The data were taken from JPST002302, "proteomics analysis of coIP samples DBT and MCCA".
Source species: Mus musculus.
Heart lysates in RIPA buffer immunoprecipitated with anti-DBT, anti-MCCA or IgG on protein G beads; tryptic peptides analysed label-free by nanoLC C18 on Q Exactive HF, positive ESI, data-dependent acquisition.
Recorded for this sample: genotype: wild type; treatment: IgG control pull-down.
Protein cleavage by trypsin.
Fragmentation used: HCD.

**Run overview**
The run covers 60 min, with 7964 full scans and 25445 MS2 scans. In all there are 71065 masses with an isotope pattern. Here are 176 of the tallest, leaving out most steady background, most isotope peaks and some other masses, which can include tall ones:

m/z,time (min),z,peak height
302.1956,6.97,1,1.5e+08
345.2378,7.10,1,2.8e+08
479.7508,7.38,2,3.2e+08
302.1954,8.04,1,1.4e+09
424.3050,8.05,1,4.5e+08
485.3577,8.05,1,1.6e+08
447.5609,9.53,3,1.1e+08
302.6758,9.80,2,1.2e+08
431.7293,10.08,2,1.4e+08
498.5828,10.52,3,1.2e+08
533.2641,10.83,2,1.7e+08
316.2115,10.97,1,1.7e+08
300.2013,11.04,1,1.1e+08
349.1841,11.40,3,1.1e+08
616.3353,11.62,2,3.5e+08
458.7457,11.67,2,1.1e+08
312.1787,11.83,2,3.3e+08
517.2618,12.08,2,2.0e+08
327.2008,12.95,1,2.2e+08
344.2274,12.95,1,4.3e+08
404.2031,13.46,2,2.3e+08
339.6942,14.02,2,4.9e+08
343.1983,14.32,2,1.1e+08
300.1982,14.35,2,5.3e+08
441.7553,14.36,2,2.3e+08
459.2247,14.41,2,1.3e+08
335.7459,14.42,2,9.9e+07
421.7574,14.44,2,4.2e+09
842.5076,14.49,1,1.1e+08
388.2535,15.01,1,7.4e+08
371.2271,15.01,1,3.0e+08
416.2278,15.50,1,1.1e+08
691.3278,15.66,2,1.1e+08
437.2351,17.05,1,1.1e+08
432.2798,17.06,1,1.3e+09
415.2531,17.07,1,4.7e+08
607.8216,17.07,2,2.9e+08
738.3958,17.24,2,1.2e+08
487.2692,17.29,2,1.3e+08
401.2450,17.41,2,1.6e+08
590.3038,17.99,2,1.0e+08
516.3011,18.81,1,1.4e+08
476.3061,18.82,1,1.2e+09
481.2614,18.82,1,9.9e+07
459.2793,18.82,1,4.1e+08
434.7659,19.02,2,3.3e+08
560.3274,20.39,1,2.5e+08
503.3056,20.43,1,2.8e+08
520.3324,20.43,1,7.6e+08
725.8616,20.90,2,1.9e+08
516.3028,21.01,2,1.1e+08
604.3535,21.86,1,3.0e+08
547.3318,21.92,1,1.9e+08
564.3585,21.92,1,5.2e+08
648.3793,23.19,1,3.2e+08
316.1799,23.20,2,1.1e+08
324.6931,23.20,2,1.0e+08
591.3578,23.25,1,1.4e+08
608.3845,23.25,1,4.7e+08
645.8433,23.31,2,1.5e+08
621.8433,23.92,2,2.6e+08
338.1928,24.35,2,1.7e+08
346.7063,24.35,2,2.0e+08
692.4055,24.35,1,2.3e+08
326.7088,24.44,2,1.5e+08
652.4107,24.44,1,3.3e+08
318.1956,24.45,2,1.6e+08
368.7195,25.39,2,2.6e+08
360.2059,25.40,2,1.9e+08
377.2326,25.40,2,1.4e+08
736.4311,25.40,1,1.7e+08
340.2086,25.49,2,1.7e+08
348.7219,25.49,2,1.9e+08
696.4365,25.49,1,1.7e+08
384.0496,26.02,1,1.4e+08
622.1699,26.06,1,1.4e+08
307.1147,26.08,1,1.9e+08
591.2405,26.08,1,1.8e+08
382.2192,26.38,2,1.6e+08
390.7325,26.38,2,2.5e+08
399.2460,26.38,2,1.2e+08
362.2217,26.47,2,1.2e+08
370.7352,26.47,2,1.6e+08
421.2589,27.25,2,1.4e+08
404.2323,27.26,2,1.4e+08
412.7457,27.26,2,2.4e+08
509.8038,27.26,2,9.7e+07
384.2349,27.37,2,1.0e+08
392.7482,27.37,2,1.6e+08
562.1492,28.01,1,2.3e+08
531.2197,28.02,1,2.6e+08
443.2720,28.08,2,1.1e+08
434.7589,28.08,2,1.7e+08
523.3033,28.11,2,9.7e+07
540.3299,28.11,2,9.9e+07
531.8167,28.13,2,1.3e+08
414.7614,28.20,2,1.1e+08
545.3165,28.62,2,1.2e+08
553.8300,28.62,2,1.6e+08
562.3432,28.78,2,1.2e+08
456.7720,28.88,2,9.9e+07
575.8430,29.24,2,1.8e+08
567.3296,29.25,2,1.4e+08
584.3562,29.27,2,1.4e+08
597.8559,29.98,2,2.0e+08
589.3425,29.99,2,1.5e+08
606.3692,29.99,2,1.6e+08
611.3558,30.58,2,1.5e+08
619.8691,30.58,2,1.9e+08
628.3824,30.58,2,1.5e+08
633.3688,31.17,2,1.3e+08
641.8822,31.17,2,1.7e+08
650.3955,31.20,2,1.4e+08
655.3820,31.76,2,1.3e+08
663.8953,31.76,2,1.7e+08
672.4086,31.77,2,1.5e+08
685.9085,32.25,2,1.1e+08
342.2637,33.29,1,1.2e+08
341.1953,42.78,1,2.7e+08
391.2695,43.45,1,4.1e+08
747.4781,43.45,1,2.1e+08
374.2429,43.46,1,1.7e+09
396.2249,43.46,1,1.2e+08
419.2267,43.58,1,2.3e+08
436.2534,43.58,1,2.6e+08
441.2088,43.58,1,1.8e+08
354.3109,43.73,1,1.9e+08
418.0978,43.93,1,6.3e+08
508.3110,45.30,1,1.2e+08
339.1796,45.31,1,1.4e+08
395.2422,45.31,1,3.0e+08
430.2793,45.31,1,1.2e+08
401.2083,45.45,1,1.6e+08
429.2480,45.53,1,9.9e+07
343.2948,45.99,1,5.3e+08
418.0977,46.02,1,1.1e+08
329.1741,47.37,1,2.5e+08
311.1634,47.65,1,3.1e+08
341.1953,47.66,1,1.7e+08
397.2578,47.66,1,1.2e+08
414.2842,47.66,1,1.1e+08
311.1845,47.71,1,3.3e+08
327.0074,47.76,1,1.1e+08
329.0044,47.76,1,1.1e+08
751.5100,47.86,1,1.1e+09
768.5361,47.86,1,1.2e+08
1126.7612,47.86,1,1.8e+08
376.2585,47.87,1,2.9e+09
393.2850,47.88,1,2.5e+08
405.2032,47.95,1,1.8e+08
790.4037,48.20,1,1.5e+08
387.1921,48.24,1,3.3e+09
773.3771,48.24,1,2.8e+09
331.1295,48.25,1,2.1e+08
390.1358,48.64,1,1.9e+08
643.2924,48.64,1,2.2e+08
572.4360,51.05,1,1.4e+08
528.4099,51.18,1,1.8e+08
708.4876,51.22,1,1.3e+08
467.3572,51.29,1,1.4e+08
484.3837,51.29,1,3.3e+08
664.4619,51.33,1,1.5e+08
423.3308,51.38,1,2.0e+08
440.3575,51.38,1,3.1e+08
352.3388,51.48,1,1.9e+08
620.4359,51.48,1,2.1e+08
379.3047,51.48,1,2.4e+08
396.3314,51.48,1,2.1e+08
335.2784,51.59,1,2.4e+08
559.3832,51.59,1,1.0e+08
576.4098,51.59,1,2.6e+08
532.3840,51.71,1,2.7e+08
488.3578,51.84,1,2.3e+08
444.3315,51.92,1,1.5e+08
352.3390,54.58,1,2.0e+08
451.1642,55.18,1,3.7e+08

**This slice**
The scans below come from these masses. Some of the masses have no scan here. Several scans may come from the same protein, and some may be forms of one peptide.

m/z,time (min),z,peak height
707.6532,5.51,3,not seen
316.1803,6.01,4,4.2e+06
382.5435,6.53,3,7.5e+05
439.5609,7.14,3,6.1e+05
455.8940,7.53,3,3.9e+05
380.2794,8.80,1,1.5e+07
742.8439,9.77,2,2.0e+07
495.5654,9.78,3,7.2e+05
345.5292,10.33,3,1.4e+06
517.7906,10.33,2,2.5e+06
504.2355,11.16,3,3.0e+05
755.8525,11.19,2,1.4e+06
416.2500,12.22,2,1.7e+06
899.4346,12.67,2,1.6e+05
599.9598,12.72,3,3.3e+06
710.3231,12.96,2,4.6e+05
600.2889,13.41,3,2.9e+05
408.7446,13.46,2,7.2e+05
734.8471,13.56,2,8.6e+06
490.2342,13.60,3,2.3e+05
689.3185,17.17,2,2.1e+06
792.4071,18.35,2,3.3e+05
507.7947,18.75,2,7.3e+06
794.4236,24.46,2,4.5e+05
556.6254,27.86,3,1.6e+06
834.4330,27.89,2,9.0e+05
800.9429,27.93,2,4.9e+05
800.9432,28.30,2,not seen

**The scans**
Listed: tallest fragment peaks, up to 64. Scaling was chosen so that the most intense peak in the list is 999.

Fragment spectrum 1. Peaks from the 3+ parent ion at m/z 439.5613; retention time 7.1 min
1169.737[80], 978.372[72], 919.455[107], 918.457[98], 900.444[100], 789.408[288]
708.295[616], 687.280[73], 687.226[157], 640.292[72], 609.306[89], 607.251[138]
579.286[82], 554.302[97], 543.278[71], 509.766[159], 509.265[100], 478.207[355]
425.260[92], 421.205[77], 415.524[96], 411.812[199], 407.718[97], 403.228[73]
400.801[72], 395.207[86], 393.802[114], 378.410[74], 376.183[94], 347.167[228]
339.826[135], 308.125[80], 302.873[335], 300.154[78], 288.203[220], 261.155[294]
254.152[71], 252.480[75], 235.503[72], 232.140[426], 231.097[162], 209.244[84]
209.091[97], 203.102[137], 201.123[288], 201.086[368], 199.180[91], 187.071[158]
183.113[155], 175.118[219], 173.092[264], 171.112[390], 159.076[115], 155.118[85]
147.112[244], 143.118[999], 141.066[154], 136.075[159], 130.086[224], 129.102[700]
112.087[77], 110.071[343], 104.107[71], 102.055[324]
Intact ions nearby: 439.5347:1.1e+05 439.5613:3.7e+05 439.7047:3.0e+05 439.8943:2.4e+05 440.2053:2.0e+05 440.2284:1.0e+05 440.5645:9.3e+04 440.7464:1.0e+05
Ranking:
1. VAEVEGEKVDNK | 99%
Source protein: Mitochondrial proton/calcium exchanger protein (Letm1, Q9Z2I0)
Ions assigned: 102.055 = E immonium | 129.102 = y1-H2O | 130.086 = y1-NH3 | 143.118 = a2 | 147.112 = y1 | 171.112 = b2 | 261.155 = y2 | 300.154 = b3 | 376.183 = y3 | 395.207 = y7^2 | 509.265 = y9^2 | 609.306 = y11^2 | 789.408 = y7 | 900.444 = y8-H2O | 918.457 = y8 | 919.455 = y8 13C

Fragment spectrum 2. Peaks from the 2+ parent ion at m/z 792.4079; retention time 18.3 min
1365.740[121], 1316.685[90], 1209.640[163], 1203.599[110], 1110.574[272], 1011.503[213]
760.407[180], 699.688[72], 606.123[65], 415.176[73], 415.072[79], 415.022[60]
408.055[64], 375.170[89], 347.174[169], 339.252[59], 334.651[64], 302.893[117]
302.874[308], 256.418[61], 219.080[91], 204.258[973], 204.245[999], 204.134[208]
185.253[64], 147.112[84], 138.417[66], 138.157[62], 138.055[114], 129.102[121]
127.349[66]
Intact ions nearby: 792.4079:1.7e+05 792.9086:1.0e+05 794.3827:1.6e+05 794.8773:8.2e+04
Ranking:
1. AM(+15.99)GVVVATGVNTEIGK, carrying a sodium ion in place of a proton (+21.982 Da) at an undetermined site | 40%
2. anything else | 60%
Source protein: Sarcoplasmic/endoplasmic reticulum calcium ATPase 2 (Atp2a2, O55143), if the peptide is right
Ions assigned: 129.102 = y1-H2O | 147.112 = y1 | 204.134 = y2 | 219.080 = b2 | 347.174 = a4 | 375.170 = b4 | 760.407 = parent-CH4SO^2 | 1011.503 = y10 | 1110.574 = y11 | 1203.599 = b13-CH4SO | 1209.640 = y12 | 1316.685 = b14-CH4SO | 1365.740 = y14

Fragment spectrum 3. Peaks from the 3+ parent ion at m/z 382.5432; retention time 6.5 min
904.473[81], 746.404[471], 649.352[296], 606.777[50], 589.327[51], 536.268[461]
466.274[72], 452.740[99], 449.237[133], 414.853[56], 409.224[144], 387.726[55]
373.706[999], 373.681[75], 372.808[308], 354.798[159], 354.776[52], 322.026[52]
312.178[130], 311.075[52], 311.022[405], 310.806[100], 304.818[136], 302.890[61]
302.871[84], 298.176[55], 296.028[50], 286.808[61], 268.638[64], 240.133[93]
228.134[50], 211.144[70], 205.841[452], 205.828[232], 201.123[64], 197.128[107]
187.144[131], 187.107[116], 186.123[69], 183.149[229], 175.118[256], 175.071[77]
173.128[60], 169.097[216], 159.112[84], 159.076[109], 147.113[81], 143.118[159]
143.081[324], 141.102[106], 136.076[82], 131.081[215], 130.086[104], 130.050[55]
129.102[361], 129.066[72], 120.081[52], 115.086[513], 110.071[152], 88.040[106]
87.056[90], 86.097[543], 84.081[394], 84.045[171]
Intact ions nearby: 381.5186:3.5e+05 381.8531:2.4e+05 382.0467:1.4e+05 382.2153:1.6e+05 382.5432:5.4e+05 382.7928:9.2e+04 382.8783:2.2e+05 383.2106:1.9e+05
Ranking:
1. AAVSAPLSHHR | 99%
Source protein: Histidine-rich calcium-binding protein (Hrc, Q9WVE4)
Ions assigned: 86.097 = L/I immonium | 110.071 = H immonium | 115.086 = a2 | 131.081 = internal SA-CO | 141.102 = internal AP-CO | 143.081 = b2 | 159.076 = internal SA | 159.112 = internal VS-CO | 169.097 = internal AP | 173.128 = internal LS-CO | 175.118 = y1 | 183.149 = internal PL-CO | 187.107 = internal VS | 201.123 = internal LS | 211.144 = internal PL | 268.638 = y4^2 | 298.176 = internal PLS | 312.178 = y2 | 373.706 = y6^2 | 409.224 = y7^2 | 449.237 = y3 | 452.740 = y8^2 | 536.268 = y4 | 649.352 = y5 | 746.404 = y6 | 904.473 = y8

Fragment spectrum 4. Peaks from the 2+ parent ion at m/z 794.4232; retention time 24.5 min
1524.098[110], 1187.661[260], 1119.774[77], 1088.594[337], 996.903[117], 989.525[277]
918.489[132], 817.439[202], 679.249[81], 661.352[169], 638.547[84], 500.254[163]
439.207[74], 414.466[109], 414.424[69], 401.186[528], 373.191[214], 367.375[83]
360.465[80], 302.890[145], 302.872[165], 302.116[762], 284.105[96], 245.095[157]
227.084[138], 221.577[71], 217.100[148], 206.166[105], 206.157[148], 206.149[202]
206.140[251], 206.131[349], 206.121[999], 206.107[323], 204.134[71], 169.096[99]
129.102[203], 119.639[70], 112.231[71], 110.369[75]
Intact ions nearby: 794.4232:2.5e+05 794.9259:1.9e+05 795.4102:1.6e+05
Ranking:
1. (+42.01)-AMGVVVATGVNTEIGK | 85%
2. anything else | 15%
Source protein: Sarcoplasmic/endoplasmic reticulum calcium ATPase 2 (Atp2a2, O55143)
Ions assigned: 129.102 = y1-H2O | 204.134 = y2 | 217.100 = a2 | 227.084 = b2-H2O | 245.095 = b2 | 284.105 = b3-H2O | 302.116 = b3 | 373.191 = a4 | 401.186 = b4 | 500.254 = b5 | 661.352 = y6 | 817.439 = y8 | 918.489 = y9 | 989.525 = y10 | 1088.594 = y11 | 1187.661 = y12

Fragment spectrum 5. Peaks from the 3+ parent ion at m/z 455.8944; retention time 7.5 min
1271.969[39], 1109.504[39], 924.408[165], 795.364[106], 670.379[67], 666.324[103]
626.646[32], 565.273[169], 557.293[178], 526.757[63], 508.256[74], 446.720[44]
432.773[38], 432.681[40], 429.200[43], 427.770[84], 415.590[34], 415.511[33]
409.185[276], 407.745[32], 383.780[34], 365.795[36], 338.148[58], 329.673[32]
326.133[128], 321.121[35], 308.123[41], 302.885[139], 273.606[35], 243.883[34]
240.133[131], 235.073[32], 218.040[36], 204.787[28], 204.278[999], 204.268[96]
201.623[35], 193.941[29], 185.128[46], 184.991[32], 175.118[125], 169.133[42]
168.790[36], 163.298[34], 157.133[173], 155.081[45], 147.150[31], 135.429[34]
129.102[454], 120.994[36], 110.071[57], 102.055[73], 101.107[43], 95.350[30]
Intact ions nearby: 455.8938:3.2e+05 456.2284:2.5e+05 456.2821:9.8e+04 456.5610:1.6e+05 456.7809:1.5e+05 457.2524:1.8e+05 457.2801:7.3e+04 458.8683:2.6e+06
Ranking:
1. LAEKEETGVAM(+31.99)R | 90%
Source protein: Protein-glutamine gamma-glutamyltransferase 2 (Tgm2, P21981)
Ions assigned: 101.107 = K immonium | 102.055 = E immonium | 157.133 = a2 | 175.118 = y1 | 185.128 = b2 | 321.121 = y2-NH3 | 338.148 = y2 | 409.185 = y3 | 508.256 = y4 | 526.757 = y9^2 | 565.273 = y5 | 666.324 = y6 | 795.364 = y7 | 924.408 = y8

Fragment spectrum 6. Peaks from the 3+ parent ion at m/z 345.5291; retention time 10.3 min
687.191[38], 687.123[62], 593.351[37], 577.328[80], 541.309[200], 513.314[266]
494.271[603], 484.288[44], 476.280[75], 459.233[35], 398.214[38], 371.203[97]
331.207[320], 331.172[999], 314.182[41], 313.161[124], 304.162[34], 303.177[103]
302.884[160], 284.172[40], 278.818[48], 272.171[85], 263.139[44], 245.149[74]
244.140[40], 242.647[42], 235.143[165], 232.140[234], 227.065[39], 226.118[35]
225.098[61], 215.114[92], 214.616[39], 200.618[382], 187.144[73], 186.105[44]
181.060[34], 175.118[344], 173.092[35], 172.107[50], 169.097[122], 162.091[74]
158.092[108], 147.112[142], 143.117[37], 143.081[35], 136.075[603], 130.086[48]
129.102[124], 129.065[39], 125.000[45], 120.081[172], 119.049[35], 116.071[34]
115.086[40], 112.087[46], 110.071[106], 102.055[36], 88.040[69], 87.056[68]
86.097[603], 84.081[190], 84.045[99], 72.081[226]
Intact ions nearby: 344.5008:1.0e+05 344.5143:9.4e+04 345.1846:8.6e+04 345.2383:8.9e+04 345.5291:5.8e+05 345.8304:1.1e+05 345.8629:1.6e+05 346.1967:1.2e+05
Ranking:
1. RSSPIYVGR | 99%
Source protein: Protein-glutamine gamma-glutamyltransferase 2 (Tgm2, P21981)
Ions assigned: 72.081 = V immonium | 86.097 = L/I immonium | 112.087 = R-NH3 immonium | 136.075 = Y immonium | 158.092 = y1-NH3 | 175.118 = y1 | 214.616 = b4^2 | 215.114 = y2-NH3 | 232.140 = y2 | 235.143 = internal YV-CO | 244.140 = b2 | 263.139 = internal YV | 303.177 = a3 | 313.161 = b3-H2O | 314.182 = y3-NH3 | 331.172 = b3 | 331.207 = y3 | 494.271 = y4 | 513.314 = a5 | 541.309 = b5

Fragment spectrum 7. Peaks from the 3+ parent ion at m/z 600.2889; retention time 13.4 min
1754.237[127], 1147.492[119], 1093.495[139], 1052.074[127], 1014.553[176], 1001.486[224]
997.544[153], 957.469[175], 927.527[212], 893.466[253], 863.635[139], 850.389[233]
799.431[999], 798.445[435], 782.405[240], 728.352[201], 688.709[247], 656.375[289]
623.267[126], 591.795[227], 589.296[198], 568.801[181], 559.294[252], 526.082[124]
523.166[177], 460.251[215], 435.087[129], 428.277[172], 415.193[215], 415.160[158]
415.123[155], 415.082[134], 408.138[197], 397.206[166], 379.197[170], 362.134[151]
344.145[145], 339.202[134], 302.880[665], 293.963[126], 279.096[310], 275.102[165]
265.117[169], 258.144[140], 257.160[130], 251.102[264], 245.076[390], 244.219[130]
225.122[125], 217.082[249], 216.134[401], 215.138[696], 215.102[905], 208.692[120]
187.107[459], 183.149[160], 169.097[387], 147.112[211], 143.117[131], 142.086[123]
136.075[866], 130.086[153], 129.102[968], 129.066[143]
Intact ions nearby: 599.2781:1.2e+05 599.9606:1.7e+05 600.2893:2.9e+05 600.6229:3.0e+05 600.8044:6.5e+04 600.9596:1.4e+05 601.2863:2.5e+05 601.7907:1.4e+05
Ranking:
1. VDEYDYSKPIQ(+0.98)GQQK | 98%
Source protein: Succinate dehydrogenase [ubiquinone] flavoprotein subunit, mitochondrial (Sdha, Q8K2B3)
Ions assigned: 129.102 = y1-H2O | 130.086 = y1-NH3 | 136.075 = Y immonium | 147.112 = y1 | 187.107 = a2 | 215.102 = b2 | 257.160 = y2-H2O | 258.144 = y2-NH3 | 344.145 = b3 | 379.197 = internal YSK | 397.206 = internal PIQ(+0.98)G | 408.138 = internal DEY | 460.251 = y4 | 523.166 = internal DEYD | 589.296 = y5 | 728.352 = y12^2 | 782.405 = y7-NH3 | 799.431 = y7 | 850.389 = y14^2 | 927.527 = y8 | 997.544 = y9-NH3 | 1014.553 = y9

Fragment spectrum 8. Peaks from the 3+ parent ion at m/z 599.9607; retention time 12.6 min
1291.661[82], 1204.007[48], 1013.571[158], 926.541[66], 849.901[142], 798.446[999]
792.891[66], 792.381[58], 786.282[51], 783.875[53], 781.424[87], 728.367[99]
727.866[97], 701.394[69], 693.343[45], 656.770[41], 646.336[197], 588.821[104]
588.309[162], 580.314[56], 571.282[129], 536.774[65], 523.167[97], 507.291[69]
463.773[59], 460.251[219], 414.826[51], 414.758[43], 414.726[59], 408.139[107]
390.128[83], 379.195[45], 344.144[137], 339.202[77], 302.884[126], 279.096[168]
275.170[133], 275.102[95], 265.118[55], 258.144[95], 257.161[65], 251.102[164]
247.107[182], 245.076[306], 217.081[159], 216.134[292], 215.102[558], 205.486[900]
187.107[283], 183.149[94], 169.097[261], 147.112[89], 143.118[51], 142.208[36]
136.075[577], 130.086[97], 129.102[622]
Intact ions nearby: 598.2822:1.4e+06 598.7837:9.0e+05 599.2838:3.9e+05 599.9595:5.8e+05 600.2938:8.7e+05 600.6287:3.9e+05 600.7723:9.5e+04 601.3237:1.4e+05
Compared with scan 7, this peptide measures about 0.98 Da lighter. The peaks in common include scan 7's b2, b3, y1 and y4. Shifted by that mass, divided by the ion's charge: scan 7's y5 to 588.309, y7 to 798.446, y8 to 926.541, y9 to 1013.571, y12^2 to 727.866.
Ranking:
1. VDEYDYSKPIQGQQK | 99%
Source protein: Succinate dehydrogenase [ubiquinone] flavoprotein subunit, mitochondrial (Sdha, Q8K2B3)
Ions assigned: 129.102 = y1-H2O | 130.086 = y1-NH3 | 136.075 = Y immonium | 147.112 = y1 | 187.107 = a2 | 215.102 = b2 | 216.134 = internal SK | 217.081 = internal DE-CO | 245.076 = internal DE | 251.102 = internal YS | 257.161 = y2-H2O | 258.144 = y2-NH3 | 275.170 = y2 | 279.096 = internal YD | 339.202 = internal PIQ | 344.144 = b3 | 379.195 = internal YSK | 390.128 = internal DEY-H2O | 408.139 = internal DEY | 460.251 = y4 | 463.773 = y8^2 | 507.291 = y9^2 | 523.167 = internal DEYD | 571.282 = y5-NH3 | 580.314 = y10-NH3^2 | 588.309 = y5 | 588.821 = y10^2 | 646.336 = y11^2 | 701.394 = y6 | 727.866 = y12^2 | 728.367 = y12^2 13C | 781.424 = y7-NH3 | 783.875 = y13-NH3^2 | 792.381 = y13^2 | 798.446 = y7 | 849.901 = y14^2 | 926.541 = y8 | 1013.571 = y9 | 1291.661 = y11

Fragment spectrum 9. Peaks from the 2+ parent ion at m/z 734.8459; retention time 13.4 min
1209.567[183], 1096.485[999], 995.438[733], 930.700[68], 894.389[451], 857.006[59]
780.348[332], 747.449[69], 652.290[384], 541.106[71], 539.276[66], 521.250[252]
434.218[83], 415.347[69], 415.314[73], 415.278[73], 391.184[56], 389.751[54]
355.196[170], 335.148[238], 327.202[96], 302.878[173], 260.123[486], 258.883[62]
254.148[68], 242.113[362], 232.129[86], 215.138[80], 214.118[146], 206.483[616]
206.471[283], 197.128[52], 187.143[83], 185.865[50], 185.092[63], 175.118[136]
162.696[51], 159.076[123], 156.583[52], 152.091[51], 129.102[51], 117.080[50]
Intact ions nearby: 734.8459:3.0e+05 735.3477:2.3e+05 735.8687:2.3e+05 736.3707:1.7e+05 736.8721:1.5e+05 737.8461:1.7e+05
Ranking:
1. TGTLTTNQMSVC(+57.02)R | 99%
Source protein: Sarcoplasmic/endoplasmic reticulum calcium ATPase 2 (Atp2a2, O55143) (or a close relative)
Ions assigned: 159.076 = b2 | 175.118 = y1 | 187.143 = internal TL-CO | 197.128 = internal TL-H2O | 215.138 = internal TL | 232.129 = a3 | 242.113 = b3-H2O | 260.123 = b3 | 335.148 = y2 | 355.196 = b4-H2O | 434.218 = y3 | 521.250 = y4 | 652.290 = y5 | 780.348 = y6 | 894.389 = y7 | 995.438 = y8 | 1096.485 = y9 | 1209.567 = y10

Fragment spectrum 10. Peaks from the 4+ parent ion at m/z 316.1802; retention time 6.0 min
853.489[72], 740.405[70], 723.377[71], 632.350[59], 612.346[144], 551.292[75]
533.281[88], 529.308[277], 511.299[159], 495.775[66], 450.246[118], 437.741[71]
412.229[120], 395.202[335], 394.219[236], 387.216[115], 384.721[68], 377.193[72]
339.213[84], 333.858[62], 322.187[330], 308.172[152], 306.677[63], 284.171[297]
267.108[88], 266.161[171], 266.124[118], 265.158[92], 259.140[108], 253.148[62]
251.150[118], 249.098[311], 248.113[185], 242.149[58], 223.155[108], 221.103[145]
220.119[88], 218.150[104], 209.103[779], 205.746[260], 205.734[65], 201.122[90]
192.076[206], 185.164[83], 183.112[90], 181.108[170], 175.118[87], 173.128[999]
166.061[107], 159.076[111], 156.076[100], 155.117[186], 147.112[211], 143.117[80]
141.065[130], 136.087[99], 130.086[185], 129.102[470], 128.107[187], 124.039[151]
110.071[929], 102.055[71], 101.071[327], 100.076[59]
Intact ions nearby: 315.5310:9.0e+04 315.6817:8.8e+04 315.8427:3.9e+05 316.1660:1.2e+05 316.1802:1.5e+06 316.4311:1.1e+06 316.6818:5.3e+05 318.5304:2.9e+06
Ranking:
1. TVAHIQTVQHK | 99%
Source protein: Long-chain specific acyl-CoA dehydrogenase, mitochondrial (Acadl, P51174)
Ions assigned: 101.071 = Q immonium | 110.071 = H immonium | 129.102 = y1-H2O | 130.086 = y1-NH3 | 147.112 = y1 | 173.128 = a2 | 183.112 = b2-H2O | 201.122 = b2 | 266.161 = y2-H2O | 284.171 = y2 | 306.677 = y5^2 | 308.172 = internal VAH | 322.187 = internal AHI | 394.219 = y3-H2O | 395.202 = y3-NH3 | 412.229 = y3 | 450.246 = internal AHIQ | 495.775 = y8^2 | 511.299 = y4 | 612.346 = y5 | 632.350 = b6-H2O | 723.377 = y6-NH3 | 740.405 = y6 | 853.489 = y7

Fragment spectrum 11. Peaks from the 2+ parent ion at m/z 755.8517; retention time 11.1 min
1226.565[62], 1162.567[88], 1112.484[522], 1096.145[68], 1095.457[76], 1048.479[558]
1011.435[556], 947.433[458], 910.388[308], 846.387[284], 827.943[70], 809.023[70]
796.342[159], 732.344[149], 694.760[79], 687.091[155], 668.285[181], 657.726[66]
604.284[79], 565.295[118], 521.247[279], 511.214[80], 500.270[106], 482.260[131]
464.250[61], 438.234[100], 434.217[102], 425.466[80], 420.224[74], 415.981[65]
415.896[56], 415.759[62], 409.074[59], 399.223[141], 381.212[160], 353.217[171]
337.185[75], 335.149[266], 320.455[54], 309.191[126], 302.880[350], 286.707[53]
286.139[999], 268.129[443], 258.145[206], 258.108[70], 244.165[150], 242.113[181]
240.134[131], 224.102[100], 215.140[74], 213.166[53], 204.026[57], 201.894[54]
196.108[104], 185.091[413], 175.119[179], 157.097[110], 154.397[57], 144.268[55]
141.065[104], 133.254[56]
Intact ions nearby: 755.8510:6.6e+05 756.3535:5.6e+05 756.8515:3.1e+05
Against scan 9, this peptide measures about 42.01 Da heavier. The peaks in common include that scan's y1, y2, y3 and y4.
Ranking:
1. (+26.02)-TGTLTTNQM(+15.99)SVC(+57.02)R | 85%
2. anything else | 15%
Source protein: Sarcoplasmic/endoplasmic reticulum calcium ATPase 2 (Atp2a2, O55143) (or a close relative)
Ions assigned: 157.097 = a2 | 175.119 = y1 | 185.091 = b2 | 215.140 = internal TL | 258.145 = a3 | 268.129 = b3-H2O | 286.139 = b3 | 335.149 = y2 | 381.212 = b4-H2O | 399.223 = b4 | 434.217 = y3 | 482.260 = b5-H2O | 500.270 = b5 | 521.247 = y4 | 604.284 = y10-H2O^2 | 668.285 = y5 | 732.344 = y6-CH4SO | 796.342 = y6 | 846.387 = y7-CH4SO | 910.388 = y7 | 947.433 = y8-CH4SO | 1011.435 = y8 | 1048.479 = y9-CH4SO | 1095.457 = y9-NH3 | 1112.484 = y9

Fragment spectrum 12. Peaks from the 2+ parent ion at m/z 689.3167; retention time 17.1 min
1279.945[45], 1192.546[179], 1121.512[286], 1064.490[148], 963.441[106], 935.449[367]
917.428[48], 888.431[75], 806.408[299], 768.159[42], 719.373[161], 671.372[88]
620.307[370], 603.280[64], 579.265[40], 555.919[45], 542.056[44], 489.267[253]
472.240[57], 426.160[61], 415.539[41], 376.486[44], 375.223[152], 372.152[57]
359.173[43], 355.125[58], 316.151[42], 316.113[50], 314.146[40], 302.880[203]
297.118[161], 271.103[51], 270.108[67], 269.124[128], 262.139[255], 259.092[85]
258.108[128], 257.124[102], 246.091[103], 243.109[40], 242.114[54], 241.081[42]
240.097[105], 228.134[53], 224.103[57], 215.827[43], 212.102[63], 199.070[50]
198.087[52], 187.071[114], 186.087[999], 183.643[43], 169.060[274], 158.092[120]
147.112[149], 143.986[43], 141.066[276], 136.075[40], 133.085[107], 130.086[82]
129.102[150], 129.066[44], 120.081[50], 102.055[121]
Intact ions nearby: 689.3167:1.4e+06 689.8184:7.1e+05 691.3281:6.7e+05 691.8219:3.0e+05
Ranking:
1. ANAGEESVMNLDK | 99%
Source protein: Succinate dehydrogenase [ubiquinone] flavoprotein subunit, mitochondrial (Sdha, Q8K2B3)
Ions assigned: 102.055 = E immonium | 129.066 = internal AG | 129.102 = y1-H2O | 130.086 = y1-NH3 | 147.112 = y1 | 158.092 = a2 | 169.060 = b2-NH3 | 186.087 = b2 | 187.071 = internal GE | 228.134 = internal NL | 240.097 = b3-NH3 | 241.081 = internal EE-H2O | 243.109 = internal NAG | 246.091 = internal MN | 257.124 = b3 | 258.108 = internal AGE | 259.092 = internal EE | 262.139 = y2 | 297.118 = b4-NH3 | 314.146 = b4 | 316.113 = internal GEE | 316.151 = internal ESV | 359.173 = internal MNL | 372.152 = internal NAGE | 375.223 = y3 | 426.160 = b5-NH3 | 472.240 = y4-NH3 | 489.267 = y4 | 603.280 = y5-NH3 | 620.307 = y5 | 719.373 = y6 | 806.408 = y7 | 935.449 = y8 | 1064.490 = y9 | 1121.512 = y10 | 1192.546 = y11

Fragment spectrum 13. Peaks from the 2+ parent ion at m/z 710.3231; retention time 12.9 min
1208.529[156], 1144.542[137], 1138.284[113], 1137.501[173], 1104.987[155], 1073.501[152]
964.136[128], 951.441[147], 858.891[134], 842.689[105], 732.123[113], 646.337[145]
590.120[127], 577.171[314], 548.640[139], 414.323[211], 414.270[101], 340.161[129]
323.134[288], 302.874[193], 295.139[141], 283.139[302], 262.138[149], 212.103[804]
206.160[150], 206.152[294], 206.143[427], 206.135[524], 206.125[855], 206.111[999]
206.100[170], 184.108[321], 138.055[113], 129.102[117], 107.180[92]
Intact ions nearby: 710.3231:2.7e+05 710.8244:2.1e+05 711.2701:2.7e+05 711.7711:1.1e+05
Ranking:
1. (+26.02)-ANAGEESVM(+15.99)NLDK | 35%
2. anything else | 65%
Source protein: Succinate dehydrogenase [ubiquinone] flavoprotein subunit, mitochondrial (Sdha, Q8K2B3), if the peptide is right
Ions assigned: 129.102 = y1-H2O | 184.108 = a2 | 212.103 = b2 | 262.138 = y2 | 283.139 = b3 | 323.134 = b4-NH3 | 340.161 = b4 | 951.441 = y8 | 1073.501 = y10-CH4SO | 1137.501 = y10 | 1144.542 = y11-CH4SO | 1208.529 = y11

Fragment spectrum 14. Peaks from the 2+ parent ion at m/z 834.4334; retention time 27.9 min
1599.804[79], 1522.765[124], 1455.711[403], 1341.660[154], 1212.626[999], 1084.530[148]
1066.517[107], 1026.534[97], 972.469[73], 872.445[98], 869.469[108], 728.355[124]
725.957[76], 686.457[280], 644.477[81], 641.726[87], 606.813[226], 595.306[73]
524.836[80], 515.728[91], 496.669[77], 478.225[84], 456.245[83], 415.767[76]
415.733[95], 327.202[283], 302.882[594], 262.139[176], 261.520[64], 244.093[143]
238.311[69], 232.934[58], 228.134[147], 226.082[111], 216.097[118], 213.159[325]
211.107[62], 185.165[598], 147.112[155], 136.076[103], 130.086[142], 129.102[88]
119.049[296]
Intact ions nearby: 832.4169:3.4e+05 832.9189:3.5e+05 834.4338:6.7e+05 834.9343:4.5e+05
Ranking:
1. VLNEDRYSSTIKDK | 90%
Source protein: DnaJ homolog subfamily B member 13 (Dnajb13, Q80Y75)
Ions assigned: 129.102 = y1-H2O | 130.086 = y1-NH3 | 136.076 = Y immonium | 147.112 = y1 | 185.165 = a2 | 213.159 = b2 | 216.097 = internal NE-CO | 226.082 = internal NE-H2O | 228.134 = internal LN | 244.093 = internal NE | 262.139 = y2 | 327.202 = b3 | 456.245 = b4 | 606.813 = y10^2 | 728.355 = y12^2 | 1212.626 = y10 | 1341.660 = y11 | 1455.711 = y12

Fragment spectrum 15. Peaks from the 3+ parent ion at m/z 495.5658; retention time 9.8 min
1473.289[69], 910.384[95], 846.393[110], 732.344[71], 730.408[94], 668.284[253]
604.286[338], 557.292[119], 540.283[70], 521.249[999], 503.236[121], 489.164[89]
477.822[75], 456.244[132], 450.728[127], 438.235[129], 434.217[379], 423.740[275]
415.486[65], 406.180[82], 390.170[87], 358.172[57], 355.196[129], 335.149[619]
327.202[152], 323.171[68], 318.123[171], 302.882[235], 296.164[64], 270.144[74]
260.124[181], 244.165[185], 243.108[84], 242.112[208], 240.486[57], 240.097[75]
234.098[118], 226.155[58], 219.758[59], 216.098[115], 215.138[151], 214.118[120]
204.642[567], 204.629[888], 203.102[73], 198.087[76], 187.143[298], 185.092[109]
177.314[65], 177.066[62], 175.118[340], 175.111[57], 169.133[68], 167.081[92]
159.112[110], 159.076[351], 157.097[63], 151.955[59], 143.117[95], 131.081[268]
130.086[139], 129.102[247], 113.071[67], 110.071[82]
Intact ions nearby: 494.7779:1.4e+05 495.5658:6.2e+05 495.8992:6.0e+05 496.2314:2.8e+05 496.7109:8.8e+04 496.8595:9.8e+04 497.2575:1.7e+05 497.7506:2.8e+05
Relative to scan 9, the neutral mass is about 16.00 Da heavier. Shared peaks include that scan's b2, b3, y1, y2, y3 and y4. Moved by the same mass: scan 9's y5 to 668.284, y7 to 910.384.
Ranking:
1. TGTLTTNQM(+15.99)SVC(+57.02)R | 99%
Source protein: Sarcoplasmic/endoplasmic reticulum calcium ATPase 2 (Atp2a2, O55143) (or a close relative)
Ions assigned: 131.081 = a2 | 159.076 = b2 | 175.118 = y1 | 185.092 = internal TT-H2O | 187.143 = internal TL-CO | 198.087 = internal TN-H2O | 203.102 = internal TT | 215.138 = internal TL | 216.098 = internal TN | 242.112 = b3-H2O | 243.108 = internal NQ | 260.124 = b3 | 318.123 = y2-NH3 | 335.149 = y2 | 355.196 = b4-H2O | 434.217 = y3 | 456.244 = b5-H2O | 503.236 = y4-H2O | 521.249 = y4 | 557.292 = b6-H2O | 604.286 = y10-H2O^2 | 668.284 = y5 | 732.344 = y6-CH4SO | 910.384 = y7

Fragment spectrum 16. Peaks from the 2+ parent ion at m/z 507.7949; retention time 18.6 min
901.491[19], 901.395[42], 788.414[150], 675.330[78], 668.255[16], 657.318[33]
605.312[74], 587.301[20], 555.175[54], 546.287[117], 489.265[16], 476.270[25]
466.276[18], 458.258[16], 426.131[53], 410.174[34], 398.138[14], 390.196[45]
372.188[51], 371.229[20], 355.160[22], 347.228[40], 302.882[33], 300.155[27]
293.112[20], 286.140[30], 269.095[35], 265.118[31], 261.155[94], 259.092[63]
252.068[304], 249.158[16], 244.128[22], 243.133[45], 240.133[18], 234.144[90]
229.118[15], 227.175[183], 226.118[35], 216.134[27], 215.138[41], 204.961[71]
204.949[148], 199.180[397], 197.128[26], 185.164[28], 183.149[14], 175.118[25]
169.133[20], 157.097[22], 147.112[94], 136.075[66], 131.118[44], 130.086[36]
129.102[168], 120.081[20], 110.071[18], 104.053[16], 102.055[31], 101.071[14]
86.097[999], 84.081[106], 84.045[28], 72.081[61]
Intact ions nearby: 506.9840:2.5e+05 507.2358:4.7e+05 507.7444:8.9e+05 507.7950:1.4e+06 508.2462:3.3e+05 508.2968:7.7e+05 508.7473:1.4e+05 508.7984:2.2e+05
Ranking:
1. LLLEGVENK | 99%
Source protein: Long-chain-fatty-acid--CoA ligase 1 (Acsl1, P41216)
Ions assigned: 72.081 = V immonium | 84.045 = E-H2O immonium | 84.081 = K-NH3 immonium | 86.097 = L/I immonium | 102.055 = E immonium | 129.102 = y1-H2O | 130.086 = y1-NH3 | 147.112 = y1 | 157.097 = internal GV | 199.180 = a2 | 215.138 = internal LE-CO | 227.175 = b2 | 229.118 = internal VE | 243.133 = internal LE | 244.128 = y2-NH3 | 261.155 = y2 | 286.140 = internal EGV | 300.155 = internal LEG | 372.188 = y3-H2O | 390.196 = y3 | 489.265 = y4 | 546.287 = y5 | 657.318 = y6-H2O | 675.330 = y6 | 788.414 = y7 | 901.491 = y8

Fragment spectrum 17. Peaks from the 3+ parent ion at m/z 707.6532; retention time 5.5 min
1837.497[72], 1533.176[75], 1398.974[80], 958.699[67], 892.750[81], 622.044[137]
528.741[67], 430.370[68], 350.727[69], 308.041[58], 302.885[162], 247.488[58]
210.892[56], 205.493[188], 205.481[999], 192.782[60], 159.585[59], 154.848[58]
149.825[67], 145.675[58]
Ranking: unknown

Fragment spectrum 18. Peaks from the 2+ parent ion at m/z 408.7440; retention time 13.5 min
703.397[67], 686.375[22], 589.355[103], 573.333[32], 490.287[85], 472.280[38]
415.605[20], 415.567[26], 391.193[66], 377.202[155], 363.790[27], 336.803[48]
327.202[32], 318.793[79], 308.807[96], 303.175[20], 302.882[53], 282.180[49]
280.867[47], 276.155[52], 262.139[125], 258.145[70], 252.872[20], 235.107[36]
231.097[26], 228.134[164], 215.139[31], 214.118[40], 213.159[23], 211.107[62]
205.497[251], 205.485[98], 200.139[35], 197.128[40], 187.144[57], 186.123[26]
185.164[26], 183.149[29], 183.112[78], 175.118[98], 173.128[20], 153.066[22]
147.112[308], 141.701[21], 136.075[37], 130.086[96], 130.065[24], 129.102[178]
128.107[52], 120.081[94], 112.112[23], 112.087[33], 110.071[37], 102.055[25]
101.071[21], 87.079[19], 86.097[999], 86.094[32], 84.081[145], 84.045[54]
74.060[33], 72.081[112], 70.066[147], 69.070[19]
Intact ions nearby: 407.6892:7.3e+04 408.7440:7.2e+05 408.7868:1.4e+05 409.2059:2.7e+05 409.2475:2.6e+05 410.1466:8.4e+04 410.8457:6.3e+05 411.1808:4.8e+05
Ranking:
1. LNVLTEK | 99%
Source protein: Myosin light chain kinase 3 (Mylk3, Q3UIZ8) (or a close relative)
Ions assigned: 72.081 = V immonium | 74.060 = T immonium | 84.045 = E-H2O immonium | 84.081 = K-NH3 immonium | 86.097 = L/I immonium | 102.055 = E immonium | 129.102 = y1-H2O | 130.086 = y1-NH3 | 147.112 = y1 | 185.164 = internal VL-CO | 186.123 = internal NV-CO | 187.144 = internal LT-CO | 197.128 = internal LT-H2O | 200.139 = a2 | 211.107 = b2-NH3 | 213.159 = internal VL | 214.118 = internal NV | 215.139 = internal LT | 228.134 = b2 | 231.097 = internal TE | 258.145 = y2-H2O | 276.155 = y2 | 327.202 = b3 | 377.202 = y3 | 472.280 = y4-H2O | 490.287 = y4 | 589.355 = y5 | 686.375 = y6-NH3 | 703.397 = y6

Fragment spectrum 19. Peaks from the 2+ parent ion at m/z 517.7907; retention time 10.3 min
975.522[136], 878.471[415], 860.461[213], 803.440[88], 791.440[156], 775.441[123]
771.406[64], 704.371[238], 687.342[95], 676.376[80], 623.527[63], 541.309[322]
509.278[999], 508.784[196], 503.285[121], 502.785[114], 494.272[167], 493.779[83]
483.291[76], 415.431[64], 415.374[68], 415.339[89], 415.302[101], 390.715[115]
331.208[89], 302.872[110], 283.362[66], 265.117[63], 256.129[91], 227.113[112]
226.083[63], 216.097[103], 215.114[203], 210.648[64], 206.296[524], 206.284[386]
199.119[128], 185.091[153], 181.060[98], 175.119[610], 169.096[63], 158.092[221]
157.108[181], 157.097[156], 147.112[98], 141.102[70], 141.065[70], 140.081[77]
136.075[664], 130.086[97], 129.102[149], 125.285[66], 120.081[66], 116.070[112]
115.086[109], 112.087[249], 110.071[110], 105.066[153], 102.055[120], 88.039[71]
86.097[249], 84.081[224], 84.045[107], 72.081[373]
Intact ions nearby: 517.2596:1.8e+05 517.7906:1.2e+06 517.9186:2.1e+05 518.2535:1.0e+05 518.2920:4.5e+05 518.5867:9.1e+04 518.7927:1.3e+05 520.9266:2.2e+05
Same neutral mass as scan 6, in a different charge state and at about the same time. The peaks in common include scan 6's b5, y1, y3 and y4.
Ranking:
1. RSSPIYVGR | 99%
Source protein: Protein-glutamine gamma-glutamyltransferase 2 (Tgm2, P21981)
Ions assigned: 72.081 = V immonium | 86.097 = L/I immonium | 112.087 = R-NH3 immonium | 129.102 = internal VG-CO | 136.075 = Y immonium | 157.097 = internal VG | 157.108 = y1-H2O | 158.092 = y1-NH3 | 175.119 = y1 | 185.091 = internal SP | 215.114 = y2-NH3 | 227.113 = b2-NH3 | 331.208 = y3 | 494.272 = y4 | 508.784 = parent-H2O^2 | 509.278 = parent-NH3^2 | 541.309 = b5 | 676.376 = a6 | 687.342 = b6-NH3 | 704.371 = b6 | 775.441 = a7 | 791.440 = y7 | 803.440 = b7 | 860.461 = b8 | 878.471 = y8

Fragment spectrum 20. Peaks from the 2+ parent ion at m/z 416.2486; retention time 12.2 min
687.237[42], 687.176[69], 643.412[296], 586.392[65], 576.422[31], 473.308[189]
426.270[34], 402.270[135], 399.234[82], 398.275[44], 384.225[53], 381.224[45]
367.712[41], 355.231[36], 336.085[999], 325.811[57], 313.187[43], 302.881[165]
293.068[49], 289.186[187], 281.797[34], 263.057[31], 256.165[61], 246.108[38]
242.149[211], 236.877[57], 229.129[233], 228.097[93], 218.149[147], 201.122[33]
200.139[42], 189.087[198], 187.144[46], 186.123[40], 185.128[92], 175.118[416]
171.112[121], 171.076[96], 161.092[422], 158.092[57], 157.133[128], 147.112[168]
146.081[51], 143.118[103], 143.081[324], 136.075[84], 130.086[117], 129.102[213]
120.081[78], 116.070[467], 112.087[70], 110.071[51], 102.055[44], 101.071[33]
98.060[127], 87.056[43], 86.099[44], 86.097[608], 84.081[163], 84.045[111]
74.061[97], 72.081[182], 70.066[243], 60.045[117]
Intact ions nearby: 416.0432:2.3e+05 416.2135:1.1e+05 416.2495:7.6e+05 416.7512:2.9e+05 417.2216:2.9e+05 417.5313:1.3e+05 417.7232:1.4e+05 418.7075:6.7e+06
Ranking:
1. STGLALAAK | 99%
Source protein: Myosin light chain kinase 3 (Mylk3, Q3UIZ8)
Ions assigned: 60.045 = a1 | 74.061 = T immonium | 84.081 = K-NH3 immonium | 86.097 = L/I immonium | 129.102 = y1-H2O | 130.086 = y1-NH3 | 147.112 = y1 | 161.092 = a2 | 171.076 = b2-H2O | 189.087 = b2 | 200.139 = y2-H2O | 201.122 = y2-NH3 | 218.149 = y2 | 228.097 = b3-H2O | 242.149 = internal GLA | 246.108 = b3 | 256.165 = internal ALA | 289.186 = y3 | 355.231 = internal GLAL | 402.270 = y4 | 473.308 = y5 | 586.392 = y6 | 643.412 = y7

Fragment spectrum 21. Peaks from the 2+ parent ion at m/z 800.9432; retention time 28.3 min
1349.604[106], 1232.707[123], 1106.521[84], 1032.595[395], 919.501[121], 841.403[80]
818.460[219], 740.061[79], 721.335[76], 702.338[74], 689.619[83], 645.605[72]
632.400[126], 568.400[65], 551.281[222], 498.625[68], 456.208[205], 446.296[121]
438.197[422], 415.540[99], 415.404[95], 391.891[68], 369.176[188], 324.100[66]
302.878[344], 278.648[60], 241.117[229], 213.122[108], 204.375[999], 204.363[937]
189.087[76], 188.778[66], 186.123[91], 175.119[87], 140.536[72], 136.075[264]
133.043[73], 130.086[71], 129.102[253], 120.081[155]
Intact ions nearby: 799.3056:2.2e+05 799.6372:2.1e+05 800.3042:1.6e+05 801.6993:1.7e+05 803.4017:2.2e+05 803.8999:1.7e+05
Ranking:
1. (+26.02)-VDQSILTGESVSVIK | 90%
Source protein: Sarcoplasmic/endoplasmic reticulum calcium ATPase 2 (Atp2a2, O55143) (or a close relative)
Ions assigned: 129.102 = y1-H2O | 130.086 = y1-NH3 | 213.122 = a2 | 241.117 = b2 | 369.176 = b3 | 438.197 = b4-H2O | 446.296 = y4 | 456.208 = b4 | 551.281 = b5-H2O | 632.400 = y6 | 818.460 = y8 | 919.501 = y9 | 1032.595 = y10 | 1232.707 = y12

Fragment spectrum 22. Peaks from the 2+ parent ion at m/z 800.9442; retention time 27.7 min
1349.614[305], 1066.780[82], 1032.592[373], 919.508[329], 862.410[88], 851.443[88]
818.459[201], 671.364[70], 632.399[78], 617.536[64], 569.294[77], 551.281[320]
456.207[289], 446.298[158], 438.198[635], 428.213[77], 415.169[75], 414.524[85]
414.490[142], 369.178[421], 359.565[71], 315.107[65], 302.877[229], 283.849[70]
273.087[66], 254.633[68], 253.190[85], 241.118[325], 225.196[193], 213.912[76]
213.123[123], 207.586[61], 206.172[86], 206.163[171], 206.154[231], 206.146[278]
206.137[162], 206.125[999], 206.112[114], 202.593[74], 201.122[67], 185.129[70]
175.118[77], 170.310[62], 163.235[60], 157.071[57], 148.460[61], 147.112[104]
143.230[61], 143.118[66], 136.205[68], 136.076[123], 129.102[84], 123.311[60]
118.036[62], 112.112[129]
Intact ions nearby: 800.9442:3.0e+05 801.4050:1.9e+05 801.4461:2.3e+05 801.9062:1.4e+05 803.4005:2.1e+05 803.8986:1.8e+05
The same precursor as scan 21. Shared peaks include scan 21's b2, b3, b4, y4, y6, y8, y9 and y10.
Ranking:
1. (+26.02)-VDQSILTGESVSVIK | 90%
Source protein: Sarcoplasmic/endoplasmic reticulum calcium ATPase 2 (Atp2a2, O55143) (or a close relative)
Ions assigned: 129.102 = y1-H2O | 147.112 = y1 | 213.123 = a2 | 241.118 = b2 | 369.178 = b3 | 428.213 = a4 | 438.198 = b4-H2O | 446.298 = y4 | 456.207 = b4 | 551.281 = b5-H2O | 569.294 = b5 | 632.399 = y6 | 818.459 = y8 | 919.508 = y9 | 1032.592 = y10

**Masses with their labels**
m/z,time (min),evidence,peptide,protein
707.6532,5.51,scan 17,unknown,-
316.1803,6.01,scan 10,TVAHIQTVQHK,Acadl
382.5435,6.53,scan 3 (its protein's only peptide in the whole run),AAVSAPLSHHR,Hrc (rests on one peptide)
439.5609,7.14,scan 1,VAEVEGEKVDNK,Letm1
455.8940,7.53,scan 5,LAEKEETGVAM(+31.99)R,Tgm2
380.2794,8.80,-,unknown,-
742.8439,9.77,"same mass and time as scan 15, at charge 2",TGTLTTNQM(+15.99)SVC(+57.02)R,Atp2a2 (or a close relative)
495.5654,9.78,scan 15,TGTLTTNQM(+15.99)SVC(+57.02)R,Atp2a2 (or a close relative)
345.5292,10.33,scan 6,RSSPIYVGR,Tgm2
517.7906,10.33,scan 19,RSSPIYVGR,Tgm2
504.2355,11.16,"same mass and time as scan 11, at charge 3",(+26.02)-TGTLTTNQM(+15.99)SVC(+57.02)R,Atp2a2 (or a close relative)
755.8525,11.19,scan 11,(+26.02)-TGTLTTNQM(+15.99)SVC(+57.02)R,Atp2a2 (or a close relative)
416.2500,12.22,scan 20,STGLALAAK,Mylk3
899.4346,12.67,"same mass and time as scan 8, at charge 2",VDEYDYSKPIQGQQK,Sdha
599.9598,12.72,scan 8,VDEYDYSKPIQGQQK,Sdha
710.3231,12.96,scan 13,(+26.02)-ANAGEESVM(+15.99)NLDK (only a guess),"Sdha, if the peptide is right"
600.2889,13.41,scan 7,VDEYDYSKPIQ(+0.98)GQQK,Sdha
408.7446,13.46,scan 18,LNVLTEK,Mylk3 (or a close relative)
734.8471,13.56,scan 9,TGTLTTNQMSVC(+57.02)R,Atp2a2 (or a close relative)
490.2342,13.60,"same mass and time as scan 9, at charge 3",TGTLTTNQMSVC(+57.02)R,Atp2a2 (or a close relative)
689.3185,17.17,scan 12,ANAGEESVMNLDK,Sdha
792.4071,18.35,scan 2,AM(+15.99)GVVVATGVNTEIGK + a sodium ion in place of a proton (+21.982 Da) (site open) (only a guess),"Atp2a2, if the peptide is right"
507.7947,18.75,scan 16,LLLEGVENK,Acsl1
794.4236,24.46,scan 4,(+42.01)-AMGVVVATGVNTEIGK,Atp2a2
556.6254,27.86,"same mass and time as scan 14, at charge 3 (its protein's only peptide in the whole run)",VLNEDRYSSTIKDK,Dnajb13 (rests on one peptide)
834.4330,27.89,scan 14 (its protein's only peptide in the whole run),VLNEDRYSSTIKDK,Dnajb13 (rests on one peptide)
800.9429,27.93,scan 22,(+26.02)-VDQSILTGESVSVIK,Atp2a2 (or a close relative)
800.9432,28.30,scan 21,(+26.02)-VDQSILTGESVSVIK,Atp2a2 (or a close relative)

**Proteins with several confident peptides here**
- Scans 4, 9, 11, 15, 21 and 22: 3 peptides of Sarcoplasmic/endoplasmic reticulum calcium ATPase 2 (Atp2a2, O55143). These scans cover residues 175-189, 219-234 and 353-365 of its 1044 residues. 2 of the peptides could also come from a close relative. Scan 2 may belong here too.
- Scans 5, 6 and 19: 2 peptides of Protein-glutamine gamma-glutamyltransferase 2 (Tgm2, P21981). These scans cover residues 214-222 and 465-476 of its 686 residues.
- Scans 7, 8 and 12: 2 peptides of Succinate dehydrogenase [ubiquinone] flavoprotein subunit, mitochondrial (Sdha, Q8K2B3). These scans cover residues 486-498 and 601-615 of its 664 residues. Scan 13 may belong here too.
- Scans 18 and 20: 2 peptides of Myosin light chain kinase 3 (Mylk3, Q3UIZ8). These scans cover residues 32-38 and 512-520 of its 795 residues. 1 of the peptides could also come from a close relative.